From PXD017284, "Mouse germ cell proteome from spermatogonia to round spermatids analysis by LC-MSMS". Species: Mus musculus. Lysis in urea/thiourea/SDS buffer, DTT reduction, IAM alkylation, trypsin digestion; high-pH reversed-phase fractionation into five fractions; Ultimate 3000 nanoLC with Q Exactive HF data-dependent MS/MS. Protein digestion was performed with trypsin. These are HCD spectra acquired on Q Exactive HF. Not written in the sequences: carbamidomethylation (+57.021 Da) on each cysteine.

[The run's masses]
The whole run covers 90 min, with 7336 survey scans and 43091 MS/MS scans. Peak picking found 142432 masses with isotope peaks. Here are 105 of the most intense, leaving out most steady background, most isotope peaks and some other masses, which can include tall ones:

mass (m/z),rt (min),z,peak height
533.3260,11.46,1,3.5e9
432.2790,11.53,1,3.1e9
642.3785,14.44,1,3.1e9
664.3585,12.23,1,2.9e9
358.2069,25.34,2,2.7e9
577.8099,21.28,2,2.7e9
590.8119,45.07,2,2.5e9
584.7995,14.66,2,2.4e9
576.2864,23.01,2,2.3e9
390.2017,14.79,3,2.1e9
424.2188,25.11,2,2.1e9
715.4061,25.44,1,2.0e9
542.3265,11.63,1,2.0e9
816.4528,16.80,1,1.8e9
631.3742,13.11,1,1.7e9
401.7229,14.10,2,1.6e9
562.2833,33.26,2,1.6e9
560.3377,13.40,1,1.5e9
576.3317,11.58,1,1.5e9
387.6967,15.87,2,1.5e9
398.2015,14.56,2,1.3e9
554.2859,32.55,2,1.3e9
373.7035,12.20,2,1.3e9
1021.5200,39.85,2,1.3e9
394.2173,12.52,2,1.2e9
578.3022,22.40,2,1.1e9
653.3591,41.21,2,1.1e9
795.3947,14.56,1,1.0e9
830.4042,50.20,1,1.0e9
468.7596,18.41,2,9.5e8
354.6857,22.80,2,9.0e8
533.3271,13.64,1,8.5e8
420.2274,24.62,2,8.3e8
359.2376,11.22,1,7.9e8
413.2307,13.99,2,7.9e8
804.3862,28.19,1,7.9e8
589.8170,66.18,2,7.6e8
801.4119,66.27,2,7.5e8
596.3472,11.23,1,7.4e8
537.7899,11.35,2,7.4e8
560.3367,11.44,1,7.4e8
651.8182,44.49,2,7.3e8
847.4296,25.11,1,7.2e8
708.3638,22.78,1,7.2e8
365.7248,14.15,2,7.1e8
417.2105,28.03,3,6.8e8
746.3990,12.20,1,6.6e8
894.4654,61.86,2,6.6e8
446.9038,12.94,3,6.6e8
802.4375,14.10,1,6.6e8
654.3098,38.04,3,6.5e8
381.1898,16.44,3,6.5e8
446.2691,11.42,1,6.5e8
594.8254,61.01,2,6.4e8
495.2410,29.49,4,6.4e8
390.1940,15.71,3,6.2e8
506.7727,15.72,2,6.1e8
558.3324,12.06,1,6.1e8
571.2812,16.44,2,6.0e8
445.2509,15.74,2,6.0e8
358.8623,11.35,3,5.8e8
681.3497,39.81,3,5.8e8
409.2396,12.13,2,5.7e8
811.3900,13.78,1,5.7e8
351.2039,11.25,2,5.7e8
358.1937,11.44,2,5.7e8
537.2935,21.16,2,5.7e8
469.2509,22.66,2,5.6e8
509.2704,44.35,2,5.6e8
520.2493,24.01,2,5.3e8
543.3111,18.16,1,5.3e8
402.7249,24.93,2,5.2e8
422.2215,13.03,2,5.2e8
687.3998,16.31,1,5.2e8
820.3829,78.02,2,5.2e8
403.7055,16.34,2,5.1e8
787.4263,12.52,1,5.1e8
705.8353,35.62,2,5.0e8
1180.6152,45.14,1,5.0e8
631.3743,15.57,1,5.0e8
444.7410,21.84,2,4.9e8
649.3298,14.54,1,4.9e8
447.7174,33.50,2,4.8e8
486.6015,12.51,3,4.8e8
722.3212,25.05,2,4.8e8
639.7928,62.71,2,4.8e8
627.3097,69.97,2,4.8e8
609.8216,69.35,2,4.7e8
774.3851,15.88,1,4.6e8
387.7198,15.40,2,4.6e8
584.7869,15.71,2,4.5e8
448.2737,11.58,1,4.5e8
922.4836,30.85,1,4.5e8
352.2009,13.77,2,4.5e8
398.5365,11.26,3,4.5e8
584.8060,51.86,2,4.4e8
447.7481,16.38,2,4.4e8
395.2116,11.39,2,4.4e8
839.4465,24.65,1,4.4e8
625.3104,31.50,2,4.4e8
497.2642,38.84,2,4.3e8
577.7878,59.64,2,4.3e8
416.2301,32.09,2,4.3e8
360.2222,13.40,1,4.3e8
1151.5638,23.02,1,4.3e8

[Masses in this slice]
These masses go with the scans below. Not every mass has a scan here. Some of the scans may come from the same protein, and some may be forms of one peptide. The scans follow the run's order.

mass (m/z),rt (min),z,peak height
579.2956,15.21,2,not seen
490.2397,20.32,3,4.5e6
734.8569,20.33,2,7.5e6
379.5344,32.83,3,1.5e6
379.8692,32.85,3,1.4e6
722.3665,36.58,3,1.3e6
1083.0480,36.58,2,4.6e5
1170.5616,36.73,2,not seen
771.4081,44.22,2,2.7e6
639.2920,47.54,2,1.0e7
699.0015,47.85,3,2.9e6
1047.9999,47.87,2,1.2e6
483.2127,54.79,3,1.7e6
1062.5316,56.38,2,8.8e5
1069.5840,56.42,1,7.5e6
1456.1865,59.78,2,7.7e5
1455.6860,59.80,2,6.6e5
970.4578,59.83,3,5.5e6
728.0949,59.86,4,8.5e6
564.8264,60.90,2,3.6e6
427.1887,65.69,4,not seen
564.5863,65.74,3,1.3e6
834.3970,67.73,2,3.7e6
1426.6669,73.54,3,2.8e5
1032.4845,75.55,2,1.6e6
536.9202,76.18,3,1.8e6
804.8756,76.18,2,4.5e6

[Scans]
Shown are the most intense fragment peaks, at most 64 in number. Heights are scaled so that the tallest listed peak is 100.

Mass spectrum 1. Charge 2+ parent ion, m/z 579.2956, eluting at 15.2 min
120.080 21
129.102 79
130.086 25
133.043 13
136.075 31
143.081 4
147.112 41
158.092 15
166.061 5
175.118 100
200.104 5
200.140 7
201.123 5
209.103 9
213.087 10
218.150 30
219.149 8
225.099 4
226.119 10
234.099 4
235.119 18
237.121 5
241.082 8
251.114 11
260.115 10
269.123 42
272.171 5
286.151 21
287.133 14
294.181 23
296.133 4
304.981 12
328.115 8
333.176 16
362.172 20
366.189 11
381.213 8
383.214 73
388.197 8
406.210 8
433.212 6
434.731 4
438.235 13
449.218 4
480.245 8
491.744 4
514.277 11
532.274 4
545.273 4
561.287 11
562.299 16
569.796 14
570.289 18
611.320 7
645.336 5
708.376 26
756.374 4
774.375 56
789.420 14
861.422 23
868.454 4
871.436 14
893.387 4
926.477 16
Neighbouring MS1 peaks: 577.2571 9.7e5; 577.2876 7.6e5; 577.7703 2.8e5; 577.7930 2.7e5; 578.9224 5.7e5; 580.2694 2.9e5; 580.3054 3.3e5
Peak annotations: Imm-Y at 136.075, y(1)-NH3 at 158.092, y(1) at 175.118, HA internal at 209.103, b(2)-NH3 at 269.123, b(2) at 286.151, y(3)-NH3 at 366.189, y(3) at 383.214, b(3) at 449.218, b(8)^2 at 491.744, y(8)^2 at 514.277, prec-H2O^2 at 569.796, prec-NH3^2 at 570.289, y(5) at 611.320, y(6) at 708.376, b(6)-H2O at 756.374, b(6) at 774.375, y(7) at 871.436
Potential peptides: {"ERYPIDHAR via the M+1 peak": "very strong, 99%"}

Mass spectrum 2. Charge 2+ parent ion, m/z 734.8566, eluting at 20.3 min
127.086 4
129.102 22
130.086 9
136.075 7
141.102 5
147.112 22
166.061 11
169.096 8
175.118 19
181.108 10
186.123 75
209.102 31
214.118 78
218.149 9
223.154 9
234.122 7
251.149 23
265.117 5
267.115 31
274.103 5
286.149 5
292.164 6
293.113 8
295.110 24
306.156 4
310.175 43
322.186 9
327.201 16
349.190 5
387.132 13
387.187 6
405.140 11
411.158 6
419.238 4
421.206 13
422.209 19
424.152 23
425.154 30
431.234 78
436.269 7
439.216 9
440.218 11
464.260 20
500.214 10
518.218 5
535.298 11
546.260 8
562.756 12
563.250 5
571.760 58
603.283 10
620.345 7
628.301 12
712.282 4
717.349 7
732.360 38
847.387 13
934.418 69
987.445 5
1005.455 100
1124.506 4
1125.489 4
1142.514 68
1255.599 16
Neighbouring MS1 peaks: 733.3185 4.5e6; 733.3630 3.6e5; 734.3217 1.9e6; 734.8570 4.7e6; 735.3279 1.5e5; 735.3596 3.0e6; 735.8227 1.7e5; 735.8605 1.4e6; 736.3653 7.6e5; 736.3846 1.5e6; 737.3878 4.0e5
Peak annotations: y(1) at 175.118, HA-CO internal at 181.108, a(2) at 186.123, HA internal at 209.102, b(2) at 214.118, IH-CO internal at 223.154, IH internal at 251.149, ASD internal at 274.103, y(2)-NH3 at 286.149, b(3)-NH3 at 310.175, IHA internal at 322.186, b(3) at 327.201, HASD internal at 411.158, y(4) at 431.234, b(4) at 464.260, b(5) at 535.298, y(5) at 546.260, y(11)-H2O^2 at 562.756, y(11)-NH3^2 at 563.250, y(11)^2 at 571.760, y(12)^2 at 628.301, y(7) at 732.360, y(8) at 847.387, y(9) at 934.418, y(10)-H2O at 987.445, y(10) at 1005.455, y(11)-H2O at 1124.506, y(11)-NH3 at 1125.489, y(11) at 1142.514, y(12) at 1255.599
Potential peptides: {"NVIHASDSVDGAQR": "very strong, 99%"}

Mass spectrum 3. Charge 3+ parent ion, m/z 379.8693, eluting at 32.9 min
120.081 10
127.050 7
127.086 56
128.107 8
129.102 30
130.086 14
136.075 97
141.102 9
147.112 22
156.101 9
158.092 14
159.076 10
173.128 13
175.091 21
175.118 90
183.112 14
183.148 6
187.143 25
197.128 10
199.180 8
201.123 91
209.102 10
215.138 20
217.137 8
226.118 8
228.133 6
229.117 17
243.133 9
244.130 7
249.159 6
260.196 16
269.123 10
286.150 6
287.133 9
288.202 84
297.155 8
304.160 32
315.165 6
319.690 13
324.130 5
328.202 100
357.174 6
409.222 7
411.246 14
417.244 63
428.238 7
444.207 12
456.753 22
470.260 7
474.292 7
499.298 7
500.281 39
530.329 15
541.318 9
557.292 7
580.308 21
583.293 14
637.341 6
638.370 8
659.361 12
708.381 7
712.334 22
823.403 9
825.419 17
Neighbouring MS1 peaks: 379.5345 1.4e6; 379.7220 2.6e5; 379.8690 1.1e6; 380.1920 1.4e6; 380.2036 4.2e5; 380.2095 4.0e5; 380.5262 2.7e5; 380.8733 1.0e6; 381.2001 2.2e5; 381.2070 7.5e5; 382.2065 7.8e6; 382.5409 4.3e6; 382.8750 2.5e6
Peak annotations: Imm-Y at 136.075, y(1)-NH3 at 158.092, a(2) at 173.128, y(1) at 175.118, b(2)-H2O at 183.112, b(2) at 201.123, y(2) at 288.202, IDQ internal at 357.174, y(3) at 417.244, IIDQ internal at 470.260, b(5) at 557.292, y(4) at 580.308
Potential peptides: {"SIIDQYELR via the M+1 peak": "very strong, 99%"}

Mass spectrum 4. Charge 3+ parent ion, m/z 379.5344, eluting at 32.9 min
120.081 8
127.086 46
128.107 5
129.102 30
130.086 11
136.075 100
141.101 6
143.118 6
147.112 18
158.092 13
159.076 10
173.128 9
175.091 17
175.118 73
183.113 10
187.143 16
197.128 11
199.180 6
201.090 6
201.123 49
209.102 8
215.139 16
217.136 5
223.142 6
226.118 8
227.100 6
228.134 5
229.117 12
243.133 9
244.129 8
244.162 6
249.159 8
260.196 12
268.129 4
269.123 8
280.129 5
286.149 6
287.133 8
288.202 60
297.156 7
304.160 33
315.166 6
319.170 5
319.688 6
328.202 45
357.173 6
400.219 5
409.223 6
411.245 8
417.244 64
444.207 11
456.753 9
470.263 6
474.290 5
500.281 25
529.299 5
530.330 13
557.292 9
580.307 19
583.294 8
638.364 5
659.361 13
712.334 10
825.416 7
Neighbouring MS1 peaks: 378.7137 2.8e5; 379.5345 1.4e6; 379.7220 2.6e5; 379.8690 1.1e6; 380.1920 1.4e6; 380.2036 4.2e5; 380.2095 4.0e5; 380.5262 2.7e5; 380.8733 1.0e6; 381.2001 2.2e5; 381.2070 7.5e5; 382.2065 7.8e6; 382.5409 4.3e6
Peak annotations: Imm-Y at 136.075, y(1)-NH3 at 158.092, a(2) at 173.128, y(1) at 175.118, b(2)-H2O at 183.113, b(2) at 201.123, EL-CO internal at 215.139, ID internal at 229.117, EL internal at 243.133, y(2) at 288.202, IDQ internal at 357.173, y(3)-NH3 at 400.219, y(3) at 417.244, IIDQ internal at 470.263, a(5) at 529.299, b(5) at 557.292, y(4) at 580.307
Potential peptides: {"SIIDQYELR": "strong, 95%", "DKAELYLER": "very weak, 5%"}

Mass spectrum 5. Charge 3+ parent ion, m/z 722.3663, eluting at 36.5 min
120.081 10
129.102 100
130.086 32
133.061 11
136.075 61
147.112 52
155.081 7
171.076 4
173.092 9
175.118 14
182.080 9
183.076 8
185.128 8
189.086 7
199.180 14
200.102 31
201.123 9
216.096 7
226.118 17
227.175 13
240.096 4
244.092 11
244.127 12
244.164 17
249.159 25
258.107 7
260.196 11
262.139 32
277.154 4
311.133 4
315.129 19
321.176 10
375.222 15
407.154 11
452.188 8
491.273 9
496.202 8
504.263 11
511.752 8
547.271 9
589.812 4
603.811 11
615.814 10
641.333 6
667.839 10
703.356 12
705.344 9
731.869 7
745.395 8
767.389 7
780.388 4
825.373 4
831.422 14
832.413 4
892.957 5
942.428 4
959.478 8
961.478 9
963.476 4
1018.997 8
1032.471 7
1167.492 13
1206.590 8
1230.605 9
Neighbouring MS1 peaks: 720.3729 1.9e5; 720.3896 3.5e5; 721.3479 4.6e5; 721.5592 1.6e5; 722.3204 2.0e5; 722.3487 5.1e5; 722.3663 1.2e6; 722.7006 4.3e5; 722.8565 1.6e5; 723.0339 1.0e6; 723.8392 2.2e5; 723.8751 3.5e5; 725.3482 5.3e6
Peak annotations: y(1)-H2O at 129.102, y(1)-NH3 at 130.086, y(1) at 147.112, b(2)-H2O at 226.118, b(2) at 244.127, y(2) at 262.139, y(3) at 375.222, y(4) at 504.263, b(8)^2 at 511.752, b(9)^2 at 547.271, b(10)^2 at 603.811, b(11)^2 at 667.839, y(6) at 703.356, b(12)^2 at 731.869, b(13)^2 at 767.389, y(7) at 831.422, y(15)^2 at 892.957, y(8) at 959.478, y(16)^2 at 961.478, y(17)^2 at 1018.997
Potential peptides: {"KDHENRLEALQQAQEIDK": "very strong, 99%"}

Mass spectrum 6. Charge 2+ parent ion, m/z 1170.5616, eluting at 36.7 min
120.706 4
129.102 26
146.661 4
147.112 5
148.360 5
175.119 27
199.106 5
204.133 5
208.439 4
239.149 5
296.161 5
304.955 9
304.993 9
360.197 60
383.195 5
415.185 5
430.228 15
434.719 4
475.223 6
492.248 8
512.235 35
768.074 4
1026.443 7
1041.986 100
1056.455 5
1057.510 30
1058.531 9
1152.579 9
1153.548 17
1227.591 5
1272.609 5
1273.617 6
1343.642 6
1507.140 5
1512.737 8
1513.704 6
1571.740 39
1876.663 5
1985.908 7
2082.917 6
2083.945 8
Peak annotations: y(1) at 175.119, PT internal at 199.106, b(2)-H2O at 239.149, PPT internal at 296.161, y(3) at 360.197, y(4) at 475.223, PPTSE internal at 512.235, y(20)^2 at 1041.986, y(12) at 1272.609, y(12) isotope at 1273.617, y(13) at 1343.642, y(15) at 1571.740, y(19) at 1985.908
Potential peptides: {"KQPPTSEPMASQPEGSLVDGQR via the M+1 peak": "strong, 90%"}

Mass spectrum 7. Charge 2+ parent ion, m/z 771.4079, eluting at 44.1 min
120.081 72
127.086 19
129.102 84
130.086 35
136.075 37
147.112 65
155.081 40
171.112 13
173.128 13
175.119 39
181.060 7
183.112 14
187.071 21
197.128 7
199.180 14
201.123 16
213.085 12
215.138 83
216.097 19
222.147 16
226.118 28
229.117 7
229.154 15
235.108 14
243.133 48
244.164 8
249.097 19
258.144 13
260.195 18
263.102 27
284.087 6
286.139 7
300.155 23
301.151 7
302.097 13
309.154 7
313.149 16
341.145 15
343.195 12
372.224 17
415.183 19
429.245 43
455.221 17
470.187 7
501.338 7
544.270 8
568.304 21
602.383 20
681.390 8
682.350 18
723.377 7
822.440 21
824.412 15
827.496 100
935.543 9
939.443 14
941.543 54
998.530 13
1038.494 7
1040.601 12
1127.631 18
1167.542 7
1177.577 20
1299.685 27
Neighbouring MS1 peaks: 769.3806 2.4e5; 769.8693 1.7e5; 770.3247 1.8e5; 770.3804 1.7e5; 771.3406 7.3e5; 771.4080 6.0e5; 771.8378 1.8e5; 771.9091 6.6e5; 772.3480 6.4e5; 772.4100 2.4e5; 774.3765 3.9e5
Peak annotations: y(1)-H2O at 129.102, y(1)-NH3 at 130.086, y(1) at 147.112, a(2) at 215.138, b(2) at 243.133, y(2) at 260.195, EGD-H2O internal at 284.087, b(3) at 300.155, SVN internal at 301.151, EGD internal at 302.097, TQL internal at 343.195, b(4) at 415.183, PQTQ internal at 455.221, y(4) at 501.338, PQTQL internal at 568.304, y(5) at 602.383, PQTQLI internal at 681.390, y(7) at 827.496, y(8) at 941.543, y(9) at 1040.601, y(10) at 1127.631, y(12) at 1299.685
Potential peptides: {"LEGDSVNPQTQLIK": "very strong, 99%"}

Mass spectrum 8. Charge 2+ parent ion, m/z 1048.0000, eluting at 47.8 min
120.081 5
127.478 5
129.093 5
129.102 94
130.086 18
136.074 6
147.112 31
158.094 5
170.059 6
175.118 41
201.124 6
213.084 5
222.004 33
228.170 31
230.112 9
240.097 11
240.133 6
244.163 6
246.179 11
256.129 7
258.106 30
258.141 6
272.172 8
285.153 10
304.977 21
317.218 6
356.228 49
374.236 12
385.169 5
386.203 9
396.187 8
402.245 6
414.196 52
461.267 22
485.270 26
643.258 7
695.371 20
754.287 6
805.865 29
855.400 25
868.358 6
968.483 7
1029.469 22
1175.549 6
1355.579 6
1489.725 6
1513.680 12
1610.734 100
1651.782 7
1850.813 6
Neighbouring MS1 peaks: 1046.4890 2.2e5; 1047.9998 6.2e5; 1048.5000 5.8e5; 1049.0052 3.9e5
Peak annotations: Imm-F at 120.081, y(1)-H2O at 129.102, y(1)-NH3 at 130.086, y(1) at 147.112, b(2) at 228.170, QE-CO internal at 230.112, QE-H2O internal at 240.097, y(2) at 246.179, PGT internal at 256.129, QE internal at 258.106, y(3) at 317.218, b(3) at 356.228, y(4) at 374.236, EPGT internal at 385.169, KQE internal at 386.203, y(5) at 461.267, b(4) at 485.270, PGTEEE internal at 643.258, y(7) at 695.371, y(15)^2 at 805.865, y(8) at 855.400, y(9) at 968.483, y(14) at 1513.680, y(15) at 1610.734, y(17)-NH3 at 1850.813
Potential peptides: {"VKQEPGTEEEICSFSGAVK": "very strong, 99%"}

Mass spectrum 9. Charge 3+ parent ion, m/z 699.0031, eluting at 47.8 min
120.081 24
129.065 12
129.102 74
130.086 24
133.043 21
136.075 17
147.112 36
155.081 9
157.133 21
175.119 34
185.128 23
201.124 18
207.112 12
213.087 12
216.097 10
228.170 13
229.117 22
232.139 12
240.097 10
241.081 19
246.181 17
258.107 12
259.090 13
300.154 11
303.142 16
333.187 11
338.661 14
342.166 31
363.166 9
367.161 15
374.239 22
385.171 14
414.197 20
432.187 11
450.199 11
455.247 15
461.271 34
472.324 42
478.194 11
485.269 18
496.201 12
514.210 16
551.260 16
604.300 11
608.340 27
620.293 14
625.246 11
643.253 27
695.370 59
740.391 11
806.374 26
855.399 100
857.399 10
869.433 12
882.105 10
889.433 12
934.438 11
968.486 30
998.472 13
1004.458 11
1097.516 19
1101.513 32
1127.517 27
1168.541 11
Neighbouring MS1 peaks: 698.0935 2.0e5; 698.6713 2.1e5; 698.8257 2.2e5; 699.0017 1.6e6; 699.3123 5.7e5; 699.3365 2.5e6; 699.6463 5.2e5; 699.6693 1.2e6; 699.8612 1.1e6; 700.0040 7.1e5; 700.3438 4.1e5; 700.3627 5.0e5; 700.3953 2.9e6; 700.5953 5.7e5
Same neutral mass as scan 8, at another charge and at about the same time. The peaks in common include scan 8's b(4), y(1), y(2), y(4), y(5), y(7), y(8) and y(9).
Peak annotations: Imm-F at 120.081, y(1)-H2O at 129.102, y(1)-NH3 at 130.086, Imm-C(cam) at 133.043, y(1) at 147.112, SGA internal at 216.097, b(2) at 228.170, y(2) at 246.181, FSGA internal at 363.166, y(4) at 374.239, EPGT internal at 385.171, y(5) at 461.271, b(4) at 485.269, PGTEE internal at 514.210, y(6) at 608.340, PGTEEE internal at 643.253, y(7) at 695.370, b(7) at 740.391, y(8) at 855.399, b(8) at 869.433, y(9) at 968.486, b(9) at 998.472, b(10) at 1127.517
Potential peptides: {"VKQEPGTEEEICSFSGAVK": "very strong, 99%"}

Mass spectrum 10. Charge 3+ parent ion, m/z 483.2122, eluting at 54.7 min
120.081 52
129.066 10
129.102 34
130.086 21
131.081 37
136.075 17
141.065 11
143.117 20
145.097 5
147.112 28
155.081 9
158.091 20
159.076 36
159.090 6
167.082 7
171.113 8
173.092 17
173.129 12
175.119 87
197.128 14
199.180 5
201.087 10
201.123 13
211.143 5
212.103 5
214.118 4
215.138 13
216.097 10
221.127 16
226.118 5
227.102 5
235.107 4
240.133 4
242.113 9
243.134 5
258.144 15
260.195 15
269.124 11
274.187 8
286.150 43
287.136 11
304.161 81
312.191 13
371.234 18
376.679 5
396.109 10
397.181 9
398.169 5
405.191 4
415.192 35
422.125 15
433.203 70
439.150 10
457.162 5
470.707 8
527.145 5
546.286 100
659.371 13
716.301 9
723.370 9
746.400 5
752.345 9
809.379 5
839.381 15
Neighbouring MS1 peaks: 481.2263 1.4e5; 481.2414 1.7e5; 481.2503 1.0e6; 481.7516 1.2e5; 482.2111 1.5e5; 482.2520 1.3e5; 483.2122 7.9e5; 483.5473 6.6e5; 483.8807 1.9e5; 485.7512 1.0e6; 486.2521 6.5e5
Peak annotations: -
Potential peptides: unknown

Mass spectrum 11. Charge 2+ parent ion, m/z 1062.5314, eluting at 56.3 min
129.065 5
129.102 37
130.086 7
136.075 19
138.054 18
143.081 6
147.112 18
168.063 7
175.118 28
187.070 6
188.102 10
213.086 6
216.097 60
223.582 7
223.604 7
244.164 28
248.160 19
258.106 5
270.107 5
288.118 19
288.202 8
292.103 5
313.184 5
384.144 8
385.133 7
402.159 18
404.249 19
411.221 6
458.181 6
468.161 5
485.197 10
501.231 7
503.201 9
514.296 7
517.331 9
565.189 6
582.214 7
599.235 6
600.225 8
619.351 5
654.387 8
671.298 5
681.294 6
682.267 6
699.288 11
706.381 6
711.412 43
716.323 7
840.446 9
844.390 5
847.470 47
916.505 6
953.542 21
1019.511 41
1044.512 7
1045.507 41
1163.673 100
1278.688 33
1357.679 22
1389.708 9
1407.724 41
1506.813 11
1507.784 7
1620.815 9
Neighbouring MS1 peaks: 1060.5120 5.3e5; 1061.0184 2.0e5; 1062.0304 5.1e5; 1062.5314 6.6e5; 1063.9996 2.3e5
Peak annotations: y(1)-H2O at 129.102, y(1)-NH3 at 130.086, y(1) at 147.112, GE internal at 187.070, a(2) at 188.102, DP internal at 213.086, b(2) at 216.097, y(2) at 248.160, TGE-H2O internal at 270.107, TGE internal at 288.118, b(4)-H2O at 384.144, b(4)-NH3 at 385.133, b(4) at 402.159, y(4) at 404.249, b(5)-H2O at 485.197, b(5) at 503.201, y(5) at 517.331, b(6)-H2O at 599.235, b(6)-NH3 at 600.225, y(6) at 654.387, b(7)-NH3 at 699.288, y(7) at 711.412, b(7) at 716.323, y(8) at 840.446, y(9) at 953.542, y(11) at 1163.673, y(12) at 1278.688, y(13)-H2O at 1389.708, y(13) at 1407.724, y(14) at 1506.813
Potential peptides: {"NTGETNVEDPILEGHLGVTK via the M+1 peak": "very strong, 99%"}

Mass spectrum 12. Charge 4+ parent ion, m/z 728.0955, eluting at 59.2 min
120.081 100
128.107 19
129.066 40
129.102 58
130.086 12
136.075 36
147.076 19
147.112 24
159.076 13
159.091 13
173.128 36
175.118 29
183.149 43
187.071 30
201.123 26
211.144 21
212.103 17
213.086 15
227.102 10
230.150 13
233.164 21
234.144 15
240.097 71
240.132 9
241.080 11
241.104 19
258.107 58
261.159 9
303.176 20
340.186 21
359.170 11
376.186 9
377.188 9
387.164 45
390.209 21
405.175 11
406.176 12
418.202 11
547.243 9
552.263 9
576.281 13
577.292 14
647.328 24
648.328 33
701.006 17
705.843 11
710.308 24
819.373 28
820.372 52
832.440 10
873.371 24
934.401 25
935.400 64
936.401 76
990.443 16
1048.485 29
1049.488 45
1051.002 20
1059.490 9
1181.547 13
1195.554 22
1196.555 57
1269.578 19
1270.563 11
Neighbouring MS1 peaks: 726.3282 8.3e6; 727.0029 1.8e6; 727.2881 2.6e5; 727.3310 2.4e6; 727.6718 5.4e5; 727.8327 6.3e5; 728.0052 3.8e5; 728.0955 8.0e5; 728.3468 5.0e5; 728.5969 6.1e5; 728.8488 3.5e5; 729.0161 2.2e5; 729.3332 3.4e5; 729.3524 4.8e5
Peak annotations: Imm-Y at 136.075, a(2) at 159.076, Imm-W at 159.091, y(1) at 175.118, b(2) at 187.071, b(3)-H2O at 240.097, b(3) at 258.107, y(3) at 303.176, PIE internal at 340.186, y(4) at 418.202, y(5) at 547.243, PIEPD internal at 552.263, y(18)^3 at 701.006, y(6) at 710.308, y(7) at 873.371, y(18)^2 at 1051.002, y(11) at 1269.578
Potential peptides: {"EGAPIEPDPPVSHWKPEAVYYEDGAR": "strong, 90%"}

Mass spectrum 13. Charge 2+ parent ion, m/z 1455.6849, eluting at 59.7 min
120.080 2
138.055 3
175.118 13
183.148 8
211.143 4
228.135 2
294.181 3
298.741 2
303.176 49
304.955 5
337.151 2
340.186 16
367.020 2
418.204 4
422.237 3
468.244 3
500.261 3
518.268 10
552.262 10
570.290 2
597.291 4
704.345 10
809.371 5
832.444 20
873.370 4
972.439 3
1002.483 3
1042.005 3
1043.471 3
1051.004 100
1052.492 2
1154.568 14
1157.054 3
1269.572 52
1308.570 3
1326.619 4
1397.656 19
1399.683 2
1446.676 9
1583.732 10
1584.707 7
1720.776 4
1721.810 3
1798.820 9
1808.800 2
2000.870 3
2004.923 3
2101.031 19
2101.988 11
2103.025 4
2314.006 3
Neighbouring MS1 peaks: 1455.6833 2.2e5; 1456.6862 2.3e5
Peak annotations: y(1) at 175.118, PI-CO internal at 183.148, PI internal at 211.143, PPV internal at 294.181, y(3) at 303.176, b(4)-H2O at 337.151, PIE internal at 340.186, y(4) at 418.204, b(5) at 468.244, PPVSH internal at 518.268, PIEPD internal at 552.262, b(6) at 597.291, PPVSHW internal at 704.345, b(8) at 809.371, y(7) at 873.370, y(8) at 972.439, y(17)^2 at 1002.483, y(18)-H2O^2 at 1042.005, y(9) at 1043.471, y(18)^2 at 1051.004, y(20)^2 at 1157.054, y(11) at 1269.572, b(13) at 1326.619, y(12) at 1397.656, prec-NH3^2 at 1446.676, y(13) at 1583.732, y(14) at 1720.776, y(18) at 2101.031
Potential peptides: {"EGAPIEPDPPVSHWKPEAVYYEDGAR via the M+1 peak": "very strong, 99%"}

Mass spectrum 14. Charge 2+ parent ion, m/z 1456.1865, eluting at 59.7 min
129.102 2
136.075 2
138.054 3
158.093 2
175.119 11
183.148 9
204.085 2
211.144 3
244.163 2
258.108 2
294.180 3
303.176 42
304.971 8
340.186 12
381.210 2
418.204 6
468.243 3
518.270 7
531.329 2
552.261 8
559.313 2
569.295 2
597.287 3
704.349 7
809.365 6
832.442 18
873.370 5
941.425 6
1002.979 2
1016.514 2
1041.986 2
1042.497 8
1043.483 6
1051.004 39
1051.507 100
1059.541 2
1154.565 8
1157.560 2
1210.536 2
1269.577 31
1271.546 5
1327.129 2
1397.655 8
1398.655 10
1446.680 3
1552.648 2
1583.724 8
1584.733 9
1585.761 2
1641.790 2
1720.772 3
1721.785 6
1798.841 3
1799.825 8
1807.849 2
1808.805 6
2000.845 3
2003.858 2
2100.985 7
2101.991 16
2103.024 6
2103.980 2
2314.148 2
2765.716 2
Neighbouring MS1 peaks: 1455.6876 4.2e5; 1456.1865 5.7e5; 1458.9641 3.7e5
Peak annotations: Imm-Y at 136.075, y(1)-NH3 at 158.093, y(1) at 175.119, b(3) at 258.108, PPV internal at 294.180, y(3) at 303.176, PIE internal at 340.186, PPVS internal at 381.210, y(4) at 418.204, b(5) at 468.243, PPVSH internal at 518.270, PIEPD internal at 552.261, a(6) at 569.295, b(6) at 597.287, PPVSHW internal at 704.349, b(8) at 809.365, y(7) at 873.370, y(18)-H2O^2 at 1041.986, y(18)-NH3^2 at 1042.497, y(9) at 1043.483, y(18)^2 at 1051.004, y(18)^2 isotope at 1051.507, y(11) at 1269.577, y(12) at 1397.655, y(12) isotope at 1398.655, prec-NH3^2 at 1446.680, y(13) at 1583.724, y(13) isotope at 1584.733, y(15) at 1807.849, y(18) at 2100.985, y(18) isotope at 2101.991
Potential peptides: {"EGAPIEPDPPVSHWKPEAVYYEDGAR via the M+2 peak": "very strong, 99%"}

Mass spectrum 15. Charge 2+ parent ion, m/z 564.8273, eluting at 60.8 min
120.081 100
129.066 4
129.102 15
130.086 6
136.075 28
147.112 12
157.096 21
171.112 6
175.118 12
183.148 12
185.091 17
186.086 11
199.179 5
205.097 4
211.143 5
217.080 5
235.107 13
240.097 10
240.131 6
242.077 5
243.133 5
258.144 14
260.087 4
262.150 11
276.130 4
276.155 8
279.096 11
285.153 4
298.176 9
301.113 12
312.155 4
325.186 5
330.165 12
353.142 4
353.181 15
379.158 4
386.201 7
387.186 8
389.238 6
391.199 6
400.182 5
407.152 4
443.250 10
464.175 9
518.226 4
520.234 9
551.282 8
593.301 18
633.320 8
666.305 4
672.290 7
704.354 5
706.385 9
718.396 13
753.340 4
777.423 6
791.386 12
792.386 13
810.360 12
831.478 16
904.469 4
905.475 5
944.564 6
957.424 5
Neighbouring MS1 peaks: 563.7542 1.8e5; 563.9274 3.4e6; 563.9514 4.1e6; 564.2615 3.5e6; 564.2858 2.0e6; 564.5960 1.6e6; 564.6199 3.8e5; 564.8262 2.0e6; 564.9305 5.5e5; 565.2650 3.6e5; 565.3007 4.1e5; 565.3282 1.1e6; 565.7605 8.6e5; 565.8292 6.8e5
Peak annotations: y(1)-H2O at 129.102, y(1)-NH3 at 130.086, y(1) at 147.112, a(2) at 157.096, b(2) at 185.091, y(2)-H2O at 258.144, y(2) at 276.155, b(3) at 298.176, y(3) at 389.238, y(6) at 718.396, y(7) at 831.478, y(8) at 944.564
Potential peptides: {"SPIISEIIEK": "very strong, 99%"}
Likely also present: YDGQVAVFGSDFQEK, 3+, precursor 563.93. Ions: b(2) at 279.096, b(4) at 464.175, y(4) at 551.282, y(5) at 666.305, y(6) at 753.340, y(7) at 810.360, y(8) at 957.424

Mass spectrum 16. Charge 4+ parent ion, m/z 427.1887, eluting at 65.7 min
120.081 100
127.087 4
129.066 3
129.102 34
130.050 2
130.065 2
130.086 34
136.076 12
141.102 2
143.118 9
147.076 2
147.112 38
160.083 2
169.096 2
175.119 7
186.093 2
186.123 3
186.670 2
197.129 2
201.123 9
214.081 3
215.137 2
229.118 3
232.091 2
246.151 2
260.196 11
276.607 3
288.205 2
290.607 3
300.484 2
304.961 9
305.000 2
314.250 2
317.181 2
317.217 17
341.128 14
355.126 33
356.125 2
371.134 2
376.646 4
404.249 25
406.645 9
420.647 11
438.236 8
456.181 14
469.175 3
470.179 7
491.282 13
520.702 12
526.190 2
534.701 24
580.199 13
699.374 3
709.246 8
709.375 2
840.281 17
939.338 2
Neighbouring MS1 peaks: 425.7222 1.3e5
Peak annotations: Imm-F at 120.081, y(1)-H2O at 129.102, y(1)-NH3 at 130.086, y(1) at 147.112, a(2) at 186.123, VE-CO internal at 201.123, SSG-H2O internal at 214.081, VE internal at 229.118, SSG internal at 232.091, y(2) at 260.196, y(3) at 317.217, y(4) at 404.249, y(5) at 491.282, b(5) at 580.199, b(6) at 709.246, b(7) at 840.281
Potential peptides: {"NVQAEEMVEFSSGLK with a calcium ion in place of two protons (+37.947 Da); the site is not settled": "strong, 90%"}

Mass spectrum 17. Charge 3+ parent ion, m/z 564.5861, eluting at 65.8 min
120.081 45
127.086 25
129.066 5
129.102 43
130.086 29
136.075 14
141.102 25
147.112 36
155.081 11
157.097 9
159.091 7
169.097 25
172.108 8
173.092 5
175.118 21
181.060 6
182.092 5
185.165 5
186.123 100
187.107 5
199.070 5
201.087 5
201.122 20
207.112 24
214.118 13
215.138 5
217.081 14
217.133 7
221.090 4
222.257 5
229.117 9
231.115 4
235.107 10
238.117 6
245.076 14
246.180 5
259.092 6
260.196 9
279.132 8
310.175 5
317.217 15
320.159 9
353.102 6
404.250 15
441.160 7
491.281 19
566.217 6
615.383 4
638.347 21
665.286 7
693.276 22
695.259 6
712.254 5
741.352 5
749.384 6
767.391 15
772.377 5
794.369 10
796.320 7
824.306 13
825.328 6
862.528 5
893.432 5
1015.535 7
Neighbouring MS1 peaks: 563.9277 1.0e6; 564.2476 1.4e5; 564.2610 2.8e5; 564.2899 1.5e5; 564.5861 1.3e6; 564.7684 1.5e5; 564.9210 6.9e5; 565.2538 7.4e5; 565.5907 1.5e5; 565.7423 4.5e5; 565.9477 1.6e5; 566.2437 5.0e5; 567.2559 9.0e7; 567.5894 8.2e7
Against scan 16, the neutral mass is about 13.99 Da lighter. The peaks in common include that scan's y(1), y(2), y(3), y(4) and y(5). Shifted by that mass: scan 16's b(5) to 566.217, b(6) to 695.259.
Peak annotations: Imm-F at 120.081, y(1)-H2O at 129.102, y(1)-NH3 at 130.086, y(1) at 147.112, a(2) at 186.123, VE-CO internal at 201.122, FS-CO internal at 207.112, b(2) at 214.118, VE internal at 229.117, MV internal at 231.115, FS internal at 235.107, y(2) at 260.196, y(3) at 317.217, QAE[+23.9581] internal at 353.102, y(4) at 404.250, y(5) at 491.281, b(5) at 566.217, y(6) at 638.347, b(6) at 695.259, y(7)-H2O at 749.384, y(7) at 767.391
Potential peptides: {"NVQAEEMVEFSSGLK plus an aluminium ion in place of three protons (+23.958 Da), site not determined": "strong, 90%"}

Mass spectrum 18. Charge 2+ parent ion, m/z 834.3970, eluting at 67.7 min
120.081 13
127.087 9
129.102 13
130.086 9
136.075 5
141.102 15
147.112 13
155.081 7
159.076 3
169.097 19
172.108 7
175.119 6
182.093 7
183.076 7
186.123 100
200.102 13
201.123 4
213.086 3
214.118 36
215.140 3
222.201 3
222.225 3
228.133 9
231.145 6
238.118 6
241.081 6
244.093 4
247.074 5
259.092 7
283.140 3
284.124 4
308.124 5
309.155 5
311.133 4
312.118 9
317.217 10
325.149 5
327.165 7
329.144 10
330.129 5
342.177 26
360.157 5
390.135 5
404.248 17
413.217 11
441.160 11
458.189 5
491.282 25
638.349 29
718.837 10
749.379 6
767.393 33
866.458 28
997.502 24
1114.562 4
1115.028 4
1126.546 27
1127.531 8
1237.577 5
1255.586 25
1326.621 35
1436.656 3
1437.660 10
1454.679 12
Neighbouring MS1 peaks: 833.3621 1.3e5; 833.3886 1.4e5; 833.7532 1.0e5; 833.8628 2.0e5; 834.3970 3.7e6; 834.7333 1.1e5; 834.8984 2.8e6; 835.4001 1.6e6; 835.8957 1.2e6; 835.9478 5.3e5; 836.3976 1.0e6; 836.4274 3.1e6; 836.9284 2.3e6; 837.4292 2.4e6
Compared with scan 17, this peptide measures about 23.96 Da lighter. Shared peaks include that scan's b(2), y(1), y(3), y(4), y(5), y(6) and y(7).
Peak annotations: Imm-F at 120.081, y(1)-H2O at 129.102, y(1)-NH3 at 130.086, y(1) at 147.112, QA-CO internal at 172.108, a(2) at 186.123, QA internal at 200.102, b(2) at 214.118, VQ internal at 228.133, EE-H2O internal at 241.081, EE internal at 259.092, QAE-H2O internal at 311.133, AEE-H2O internal at 312.118, y(3) at 317.217, b(3)-NH3 at 325.149, QAE internal at 329.144, AEE internal at 330.129, b(3) at 342.177, EMV internal at 360.157, EEM internal at 390.135, y(4) at 404.248, b(4) at 413.217, QAEE internal at 458.189, y(5) at 491.282, y(6) at 638.349, y(13)-H2O^2 at 718.837, y(7)-H2O at 749.379, y(7) at 767.393, y(8) at 866.458, y(9) at 997.502, y(10) at 1126.546, y(11)-H2O at 1237.577, y(11) at 1255.586, y(12) at 1326.621, y(13)-H2O at 1436.656, y(13)-NH3 at 1437.660, y(13) at 1454.679
Potential peptides: {"NVQAEEMVEFSSGLK": "very strong, 99%"}

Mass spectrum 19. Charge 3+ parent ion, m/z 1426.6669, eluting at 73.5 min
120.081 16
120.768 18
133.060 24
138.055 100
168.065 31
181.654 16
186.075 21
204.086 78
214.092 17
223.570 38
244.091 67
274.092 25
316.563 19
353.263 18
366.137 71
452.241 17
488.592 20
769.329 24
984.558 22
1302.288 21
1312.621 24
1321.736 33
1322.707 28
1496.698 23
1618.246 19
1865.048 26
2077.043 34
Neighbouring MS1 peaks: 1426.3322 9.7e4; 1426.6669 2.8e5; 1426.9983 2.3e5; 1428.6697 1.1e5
Peak annotations: Imm-F at 120.081, b(2) at 244.091, b(7) at 769.329, y(8) at 984.558, y(11) at 1321.736, y(16) at 1865.048
Potential peptides: {"DQEPIGEMKEEEEDTFEYPDTTIDLSHLQSQRPLQK via the M+2 peak": "weak, 60%", "something unlisted": "weak, 40%"}

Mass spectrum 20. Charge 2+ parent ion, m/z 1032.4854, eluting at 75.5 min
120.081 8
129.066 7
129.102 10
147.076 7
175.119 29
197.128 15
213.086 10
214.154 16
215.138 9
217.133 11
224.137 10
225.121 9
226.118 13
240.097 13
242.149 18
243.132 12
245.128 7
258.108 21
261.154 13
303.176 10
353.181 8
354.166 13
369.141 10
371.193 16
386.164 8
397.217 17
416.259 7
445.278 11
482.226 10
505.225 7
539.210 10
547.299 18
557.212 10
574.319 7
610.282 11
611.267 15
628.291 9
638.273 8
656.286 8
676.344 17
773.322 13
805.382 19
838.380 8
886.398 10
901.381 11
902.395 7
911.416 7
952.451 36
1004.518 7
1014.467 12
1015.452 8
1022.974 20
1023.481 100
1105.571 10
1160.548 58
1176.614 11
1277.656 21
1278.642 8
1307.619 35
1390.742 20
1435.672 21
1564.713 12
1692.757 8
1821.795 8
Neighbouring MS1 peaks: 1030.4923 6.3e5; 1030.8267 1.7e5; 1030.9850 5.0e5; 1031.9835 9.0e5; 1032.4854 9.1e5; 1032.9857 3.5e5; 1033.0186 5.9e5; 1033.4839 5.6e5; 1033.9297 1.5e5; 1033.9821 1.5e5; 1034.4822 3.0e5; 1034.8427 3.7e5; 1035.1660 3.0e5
Peak annotations: Imm-F at 120.081, y(1) at 175.119, a(2) at 214.154, LE-CO internal at 215.138, b(2)-H2O at 224.137, b(2)-NH3 at 225.121, EQ-H2O internal at 240.097, b(2) at 242.149, LE internal at 243.132, EQ internal at 258.108, y(2) at 303.176, b(3)-H2O at 353.181, b(3)-NH3 at 354.166, b(3) at 371.193, QEQ internal at 386.164, y(3) at 416.259, b(4)-NH3 at 482.226, y(4) at 547.299, b(5)-H2O at 610.282, b(5)-NH3 at 611.267, b(5) at 628.291, y(5) at 676.344, y(6) at 805.382, y(13)-NH3^2 at 838.380, b(7)-NH3 at 886.398, y(14)-H2O^2 at 902.395, y(14)^2 at 911.416, y(7) at 952.451, prec-H2O^2 at 1022.974, y(8) at 1023.481, y(9) at 1160.548, y(10) at 1307.619, y(11) at 1435.672, y(12) at 1564.713, y(13) at 1692.757, y(14) at 1821.795
Potential peptides: {"QLEQEQFHAFEEMIQR via the M+1 peak": "very strong, 99%"}

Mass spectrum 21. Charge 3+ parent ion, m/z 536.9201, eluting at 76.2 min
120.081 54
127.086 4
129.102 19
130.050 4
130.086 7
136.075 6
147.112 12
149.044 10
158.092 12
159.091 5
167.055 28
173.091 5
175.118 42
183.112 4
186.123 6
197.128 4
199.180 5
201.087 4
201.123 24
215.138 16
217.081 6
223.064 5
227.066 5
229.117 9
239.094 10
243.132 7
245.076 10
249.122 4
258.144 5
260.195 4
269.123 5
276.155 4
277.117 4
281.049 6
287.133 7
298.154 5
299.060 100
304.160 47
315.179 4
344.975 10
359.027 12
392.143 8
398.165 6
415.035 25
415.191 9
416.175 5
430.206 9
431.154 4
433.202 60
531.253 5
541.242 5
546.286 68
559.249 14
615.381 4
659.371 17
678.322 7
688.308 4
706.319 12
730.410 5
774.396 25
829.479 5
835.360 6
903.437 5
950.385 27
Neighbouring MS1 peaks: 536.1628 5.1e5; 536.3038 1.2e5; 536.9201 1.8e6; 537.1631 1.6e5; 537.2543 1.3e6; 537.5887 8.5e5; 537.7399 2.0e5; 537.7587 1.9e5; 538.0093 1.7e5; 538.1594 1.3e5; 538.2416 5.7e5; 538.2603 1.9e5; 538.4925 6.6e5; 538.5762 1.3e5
Peak annotations: Imm-F at 120.081, b(2)^2 at 158.092, Imm-W at 159.091, y(1) at 175.118, DL-CO internal at 201.123, LE-CO internal at 215.138, DE-CO internal at 217.081, DE-H2O internal at 227.066, DL internal at 229.117, LE internal at 243.132, DE internal at 245.076, EF-CO internal at 249.122, EF internal at 277.117, y(2)-NH3 at 287.133, b(2)-NH3 at 298.154, y(2) at 304.160, b(2) at 315.179, DEF internal at 392.143, y(3)-H2O at 415.191, y(3)-NH3 at 416.175, b(3) at 430.206, WDE internal at 431.154, y(3) at 433.202, a(4) at 531.253, b(4)-H2O at 541.242, y(4) at 546.286, b(4) at 559.249, y(5) at 659.371, a(5) at 678.322, b(5)-H2O at 688.308, b(5) at 706.319, y(6) at 774.396, b(6) at 835.360, y(7) at 903.437, b(7) at 950.385
Potential peptides: {"KWDEFEDLLEER": "very strong, 99%"}

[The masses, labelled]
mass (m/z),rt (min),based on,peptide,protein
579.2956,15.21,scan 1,ERYPIDHAR via the M+1 peak,Nemf
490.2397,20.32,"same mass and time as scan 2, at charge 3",NVIHASDSVDGAQR,Nme4
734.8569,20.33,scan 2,NVIHASDSVDGAQR,Nme4
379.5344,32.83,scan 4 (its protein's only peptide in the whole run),SIIDQYELR,Txlnb (rests on one peptide)
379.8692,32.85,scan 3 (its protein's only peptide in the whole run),SIIDQYELR via the M+1 peak,Txlnb (rests on one peptide)
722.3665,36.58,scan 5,KDHENRLEALQQAQEIDK,Nemf
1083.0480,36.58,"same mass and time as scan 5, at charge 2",KDHENRLEALQQAQEIDK,Nemf
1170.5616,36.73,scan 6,KQPPTSEPMASQPEGSLVDGQR via the M+1 peak,Sptbn2
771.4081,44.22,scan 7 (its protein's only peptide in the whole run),LEGDSVNPQTQLIK,Usp9y (rests on one peptide)
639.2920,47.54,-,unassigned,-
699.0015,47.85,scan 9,VKQEPGTEEEICSFSGAVK,Trim33
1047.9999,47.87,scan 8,VKQEPGTEEEICSFSGAVK,Trim33
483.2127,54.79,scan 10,unassigned,-
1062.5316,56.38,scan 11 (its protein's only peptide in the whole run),NTGETNVEDPILEGHLGVTK via the M+1 peak,Usp9y (rests on one peptide)
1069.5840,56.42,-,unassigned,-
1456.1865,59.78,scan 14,EGAPIEPDPPVSHWKPEAVYYEDGAR via the M+2 peak,a variant or close relative of Pgam5
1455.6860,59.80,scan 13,EGAPIEPDPPVSHWKPEAVYYEDGAR via the M+1 peak,a variant or close relative of Pgam5
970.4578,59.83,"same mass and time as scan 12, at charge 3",EGAPIEPDPPVSHWKPEAVYYEDGAR,a variant or close relative of Pgam5
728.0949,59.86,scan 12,EGAPIEPDPPVSHWKPEAVYYEDGAR,a variant or close relative of Pgam5
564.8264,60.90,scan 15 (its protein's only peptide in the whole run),SPIISEIIEK,Tmem126b (rests on one peptide)
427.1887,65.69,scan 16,"NVQAEEMVEFSSGLK, carrying a calcium ion in place of two protons (+37.947 Da) at an undetermined site",Atp5f1a
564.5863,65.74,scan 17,NVQAEEMVEFSSGLK with an aluminium ion in place of three protons (+23.958 Da) (unlocalised),Atp5f1a
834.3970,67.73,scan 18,NVQAEEMVEFSSGLK,Atp5f1a
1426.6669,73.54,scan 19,DQEPIGEMKEEEEDTFEYPDTTIDLSHLQSQRPLQK via the M+2 peak (uncertain),"Nemf, if the peptide is right"
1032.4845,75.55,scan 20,QLEQEQFHAFEEMIQR via the M+1 peak,Stambp
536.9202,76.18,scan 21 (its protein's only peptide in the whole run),KWDEFEDLLEER,Gnpat (rests on one peptide)
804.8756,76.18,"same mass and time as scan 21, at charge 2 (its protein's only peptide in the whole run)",KWDEFEDLLEER,Gnpat (rests on one peptide)

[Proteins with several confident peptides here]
- Scans 1 and 5: 2 peptides of Ribosome quality control complex subunit NEMF (Nemf, Q8CCP0). These scans cover residues 151-159 and 328-345 of its 1064 residues. Scan 19 may belong here too.
- Scans 7 and 11: 2 peptides of Ubiquitin carboxyl-terminal hydrolase 9Y (Usp9y, F8VPU6). These scans cover residues 1418-1437 and 1837-1850 of its 2556 residues.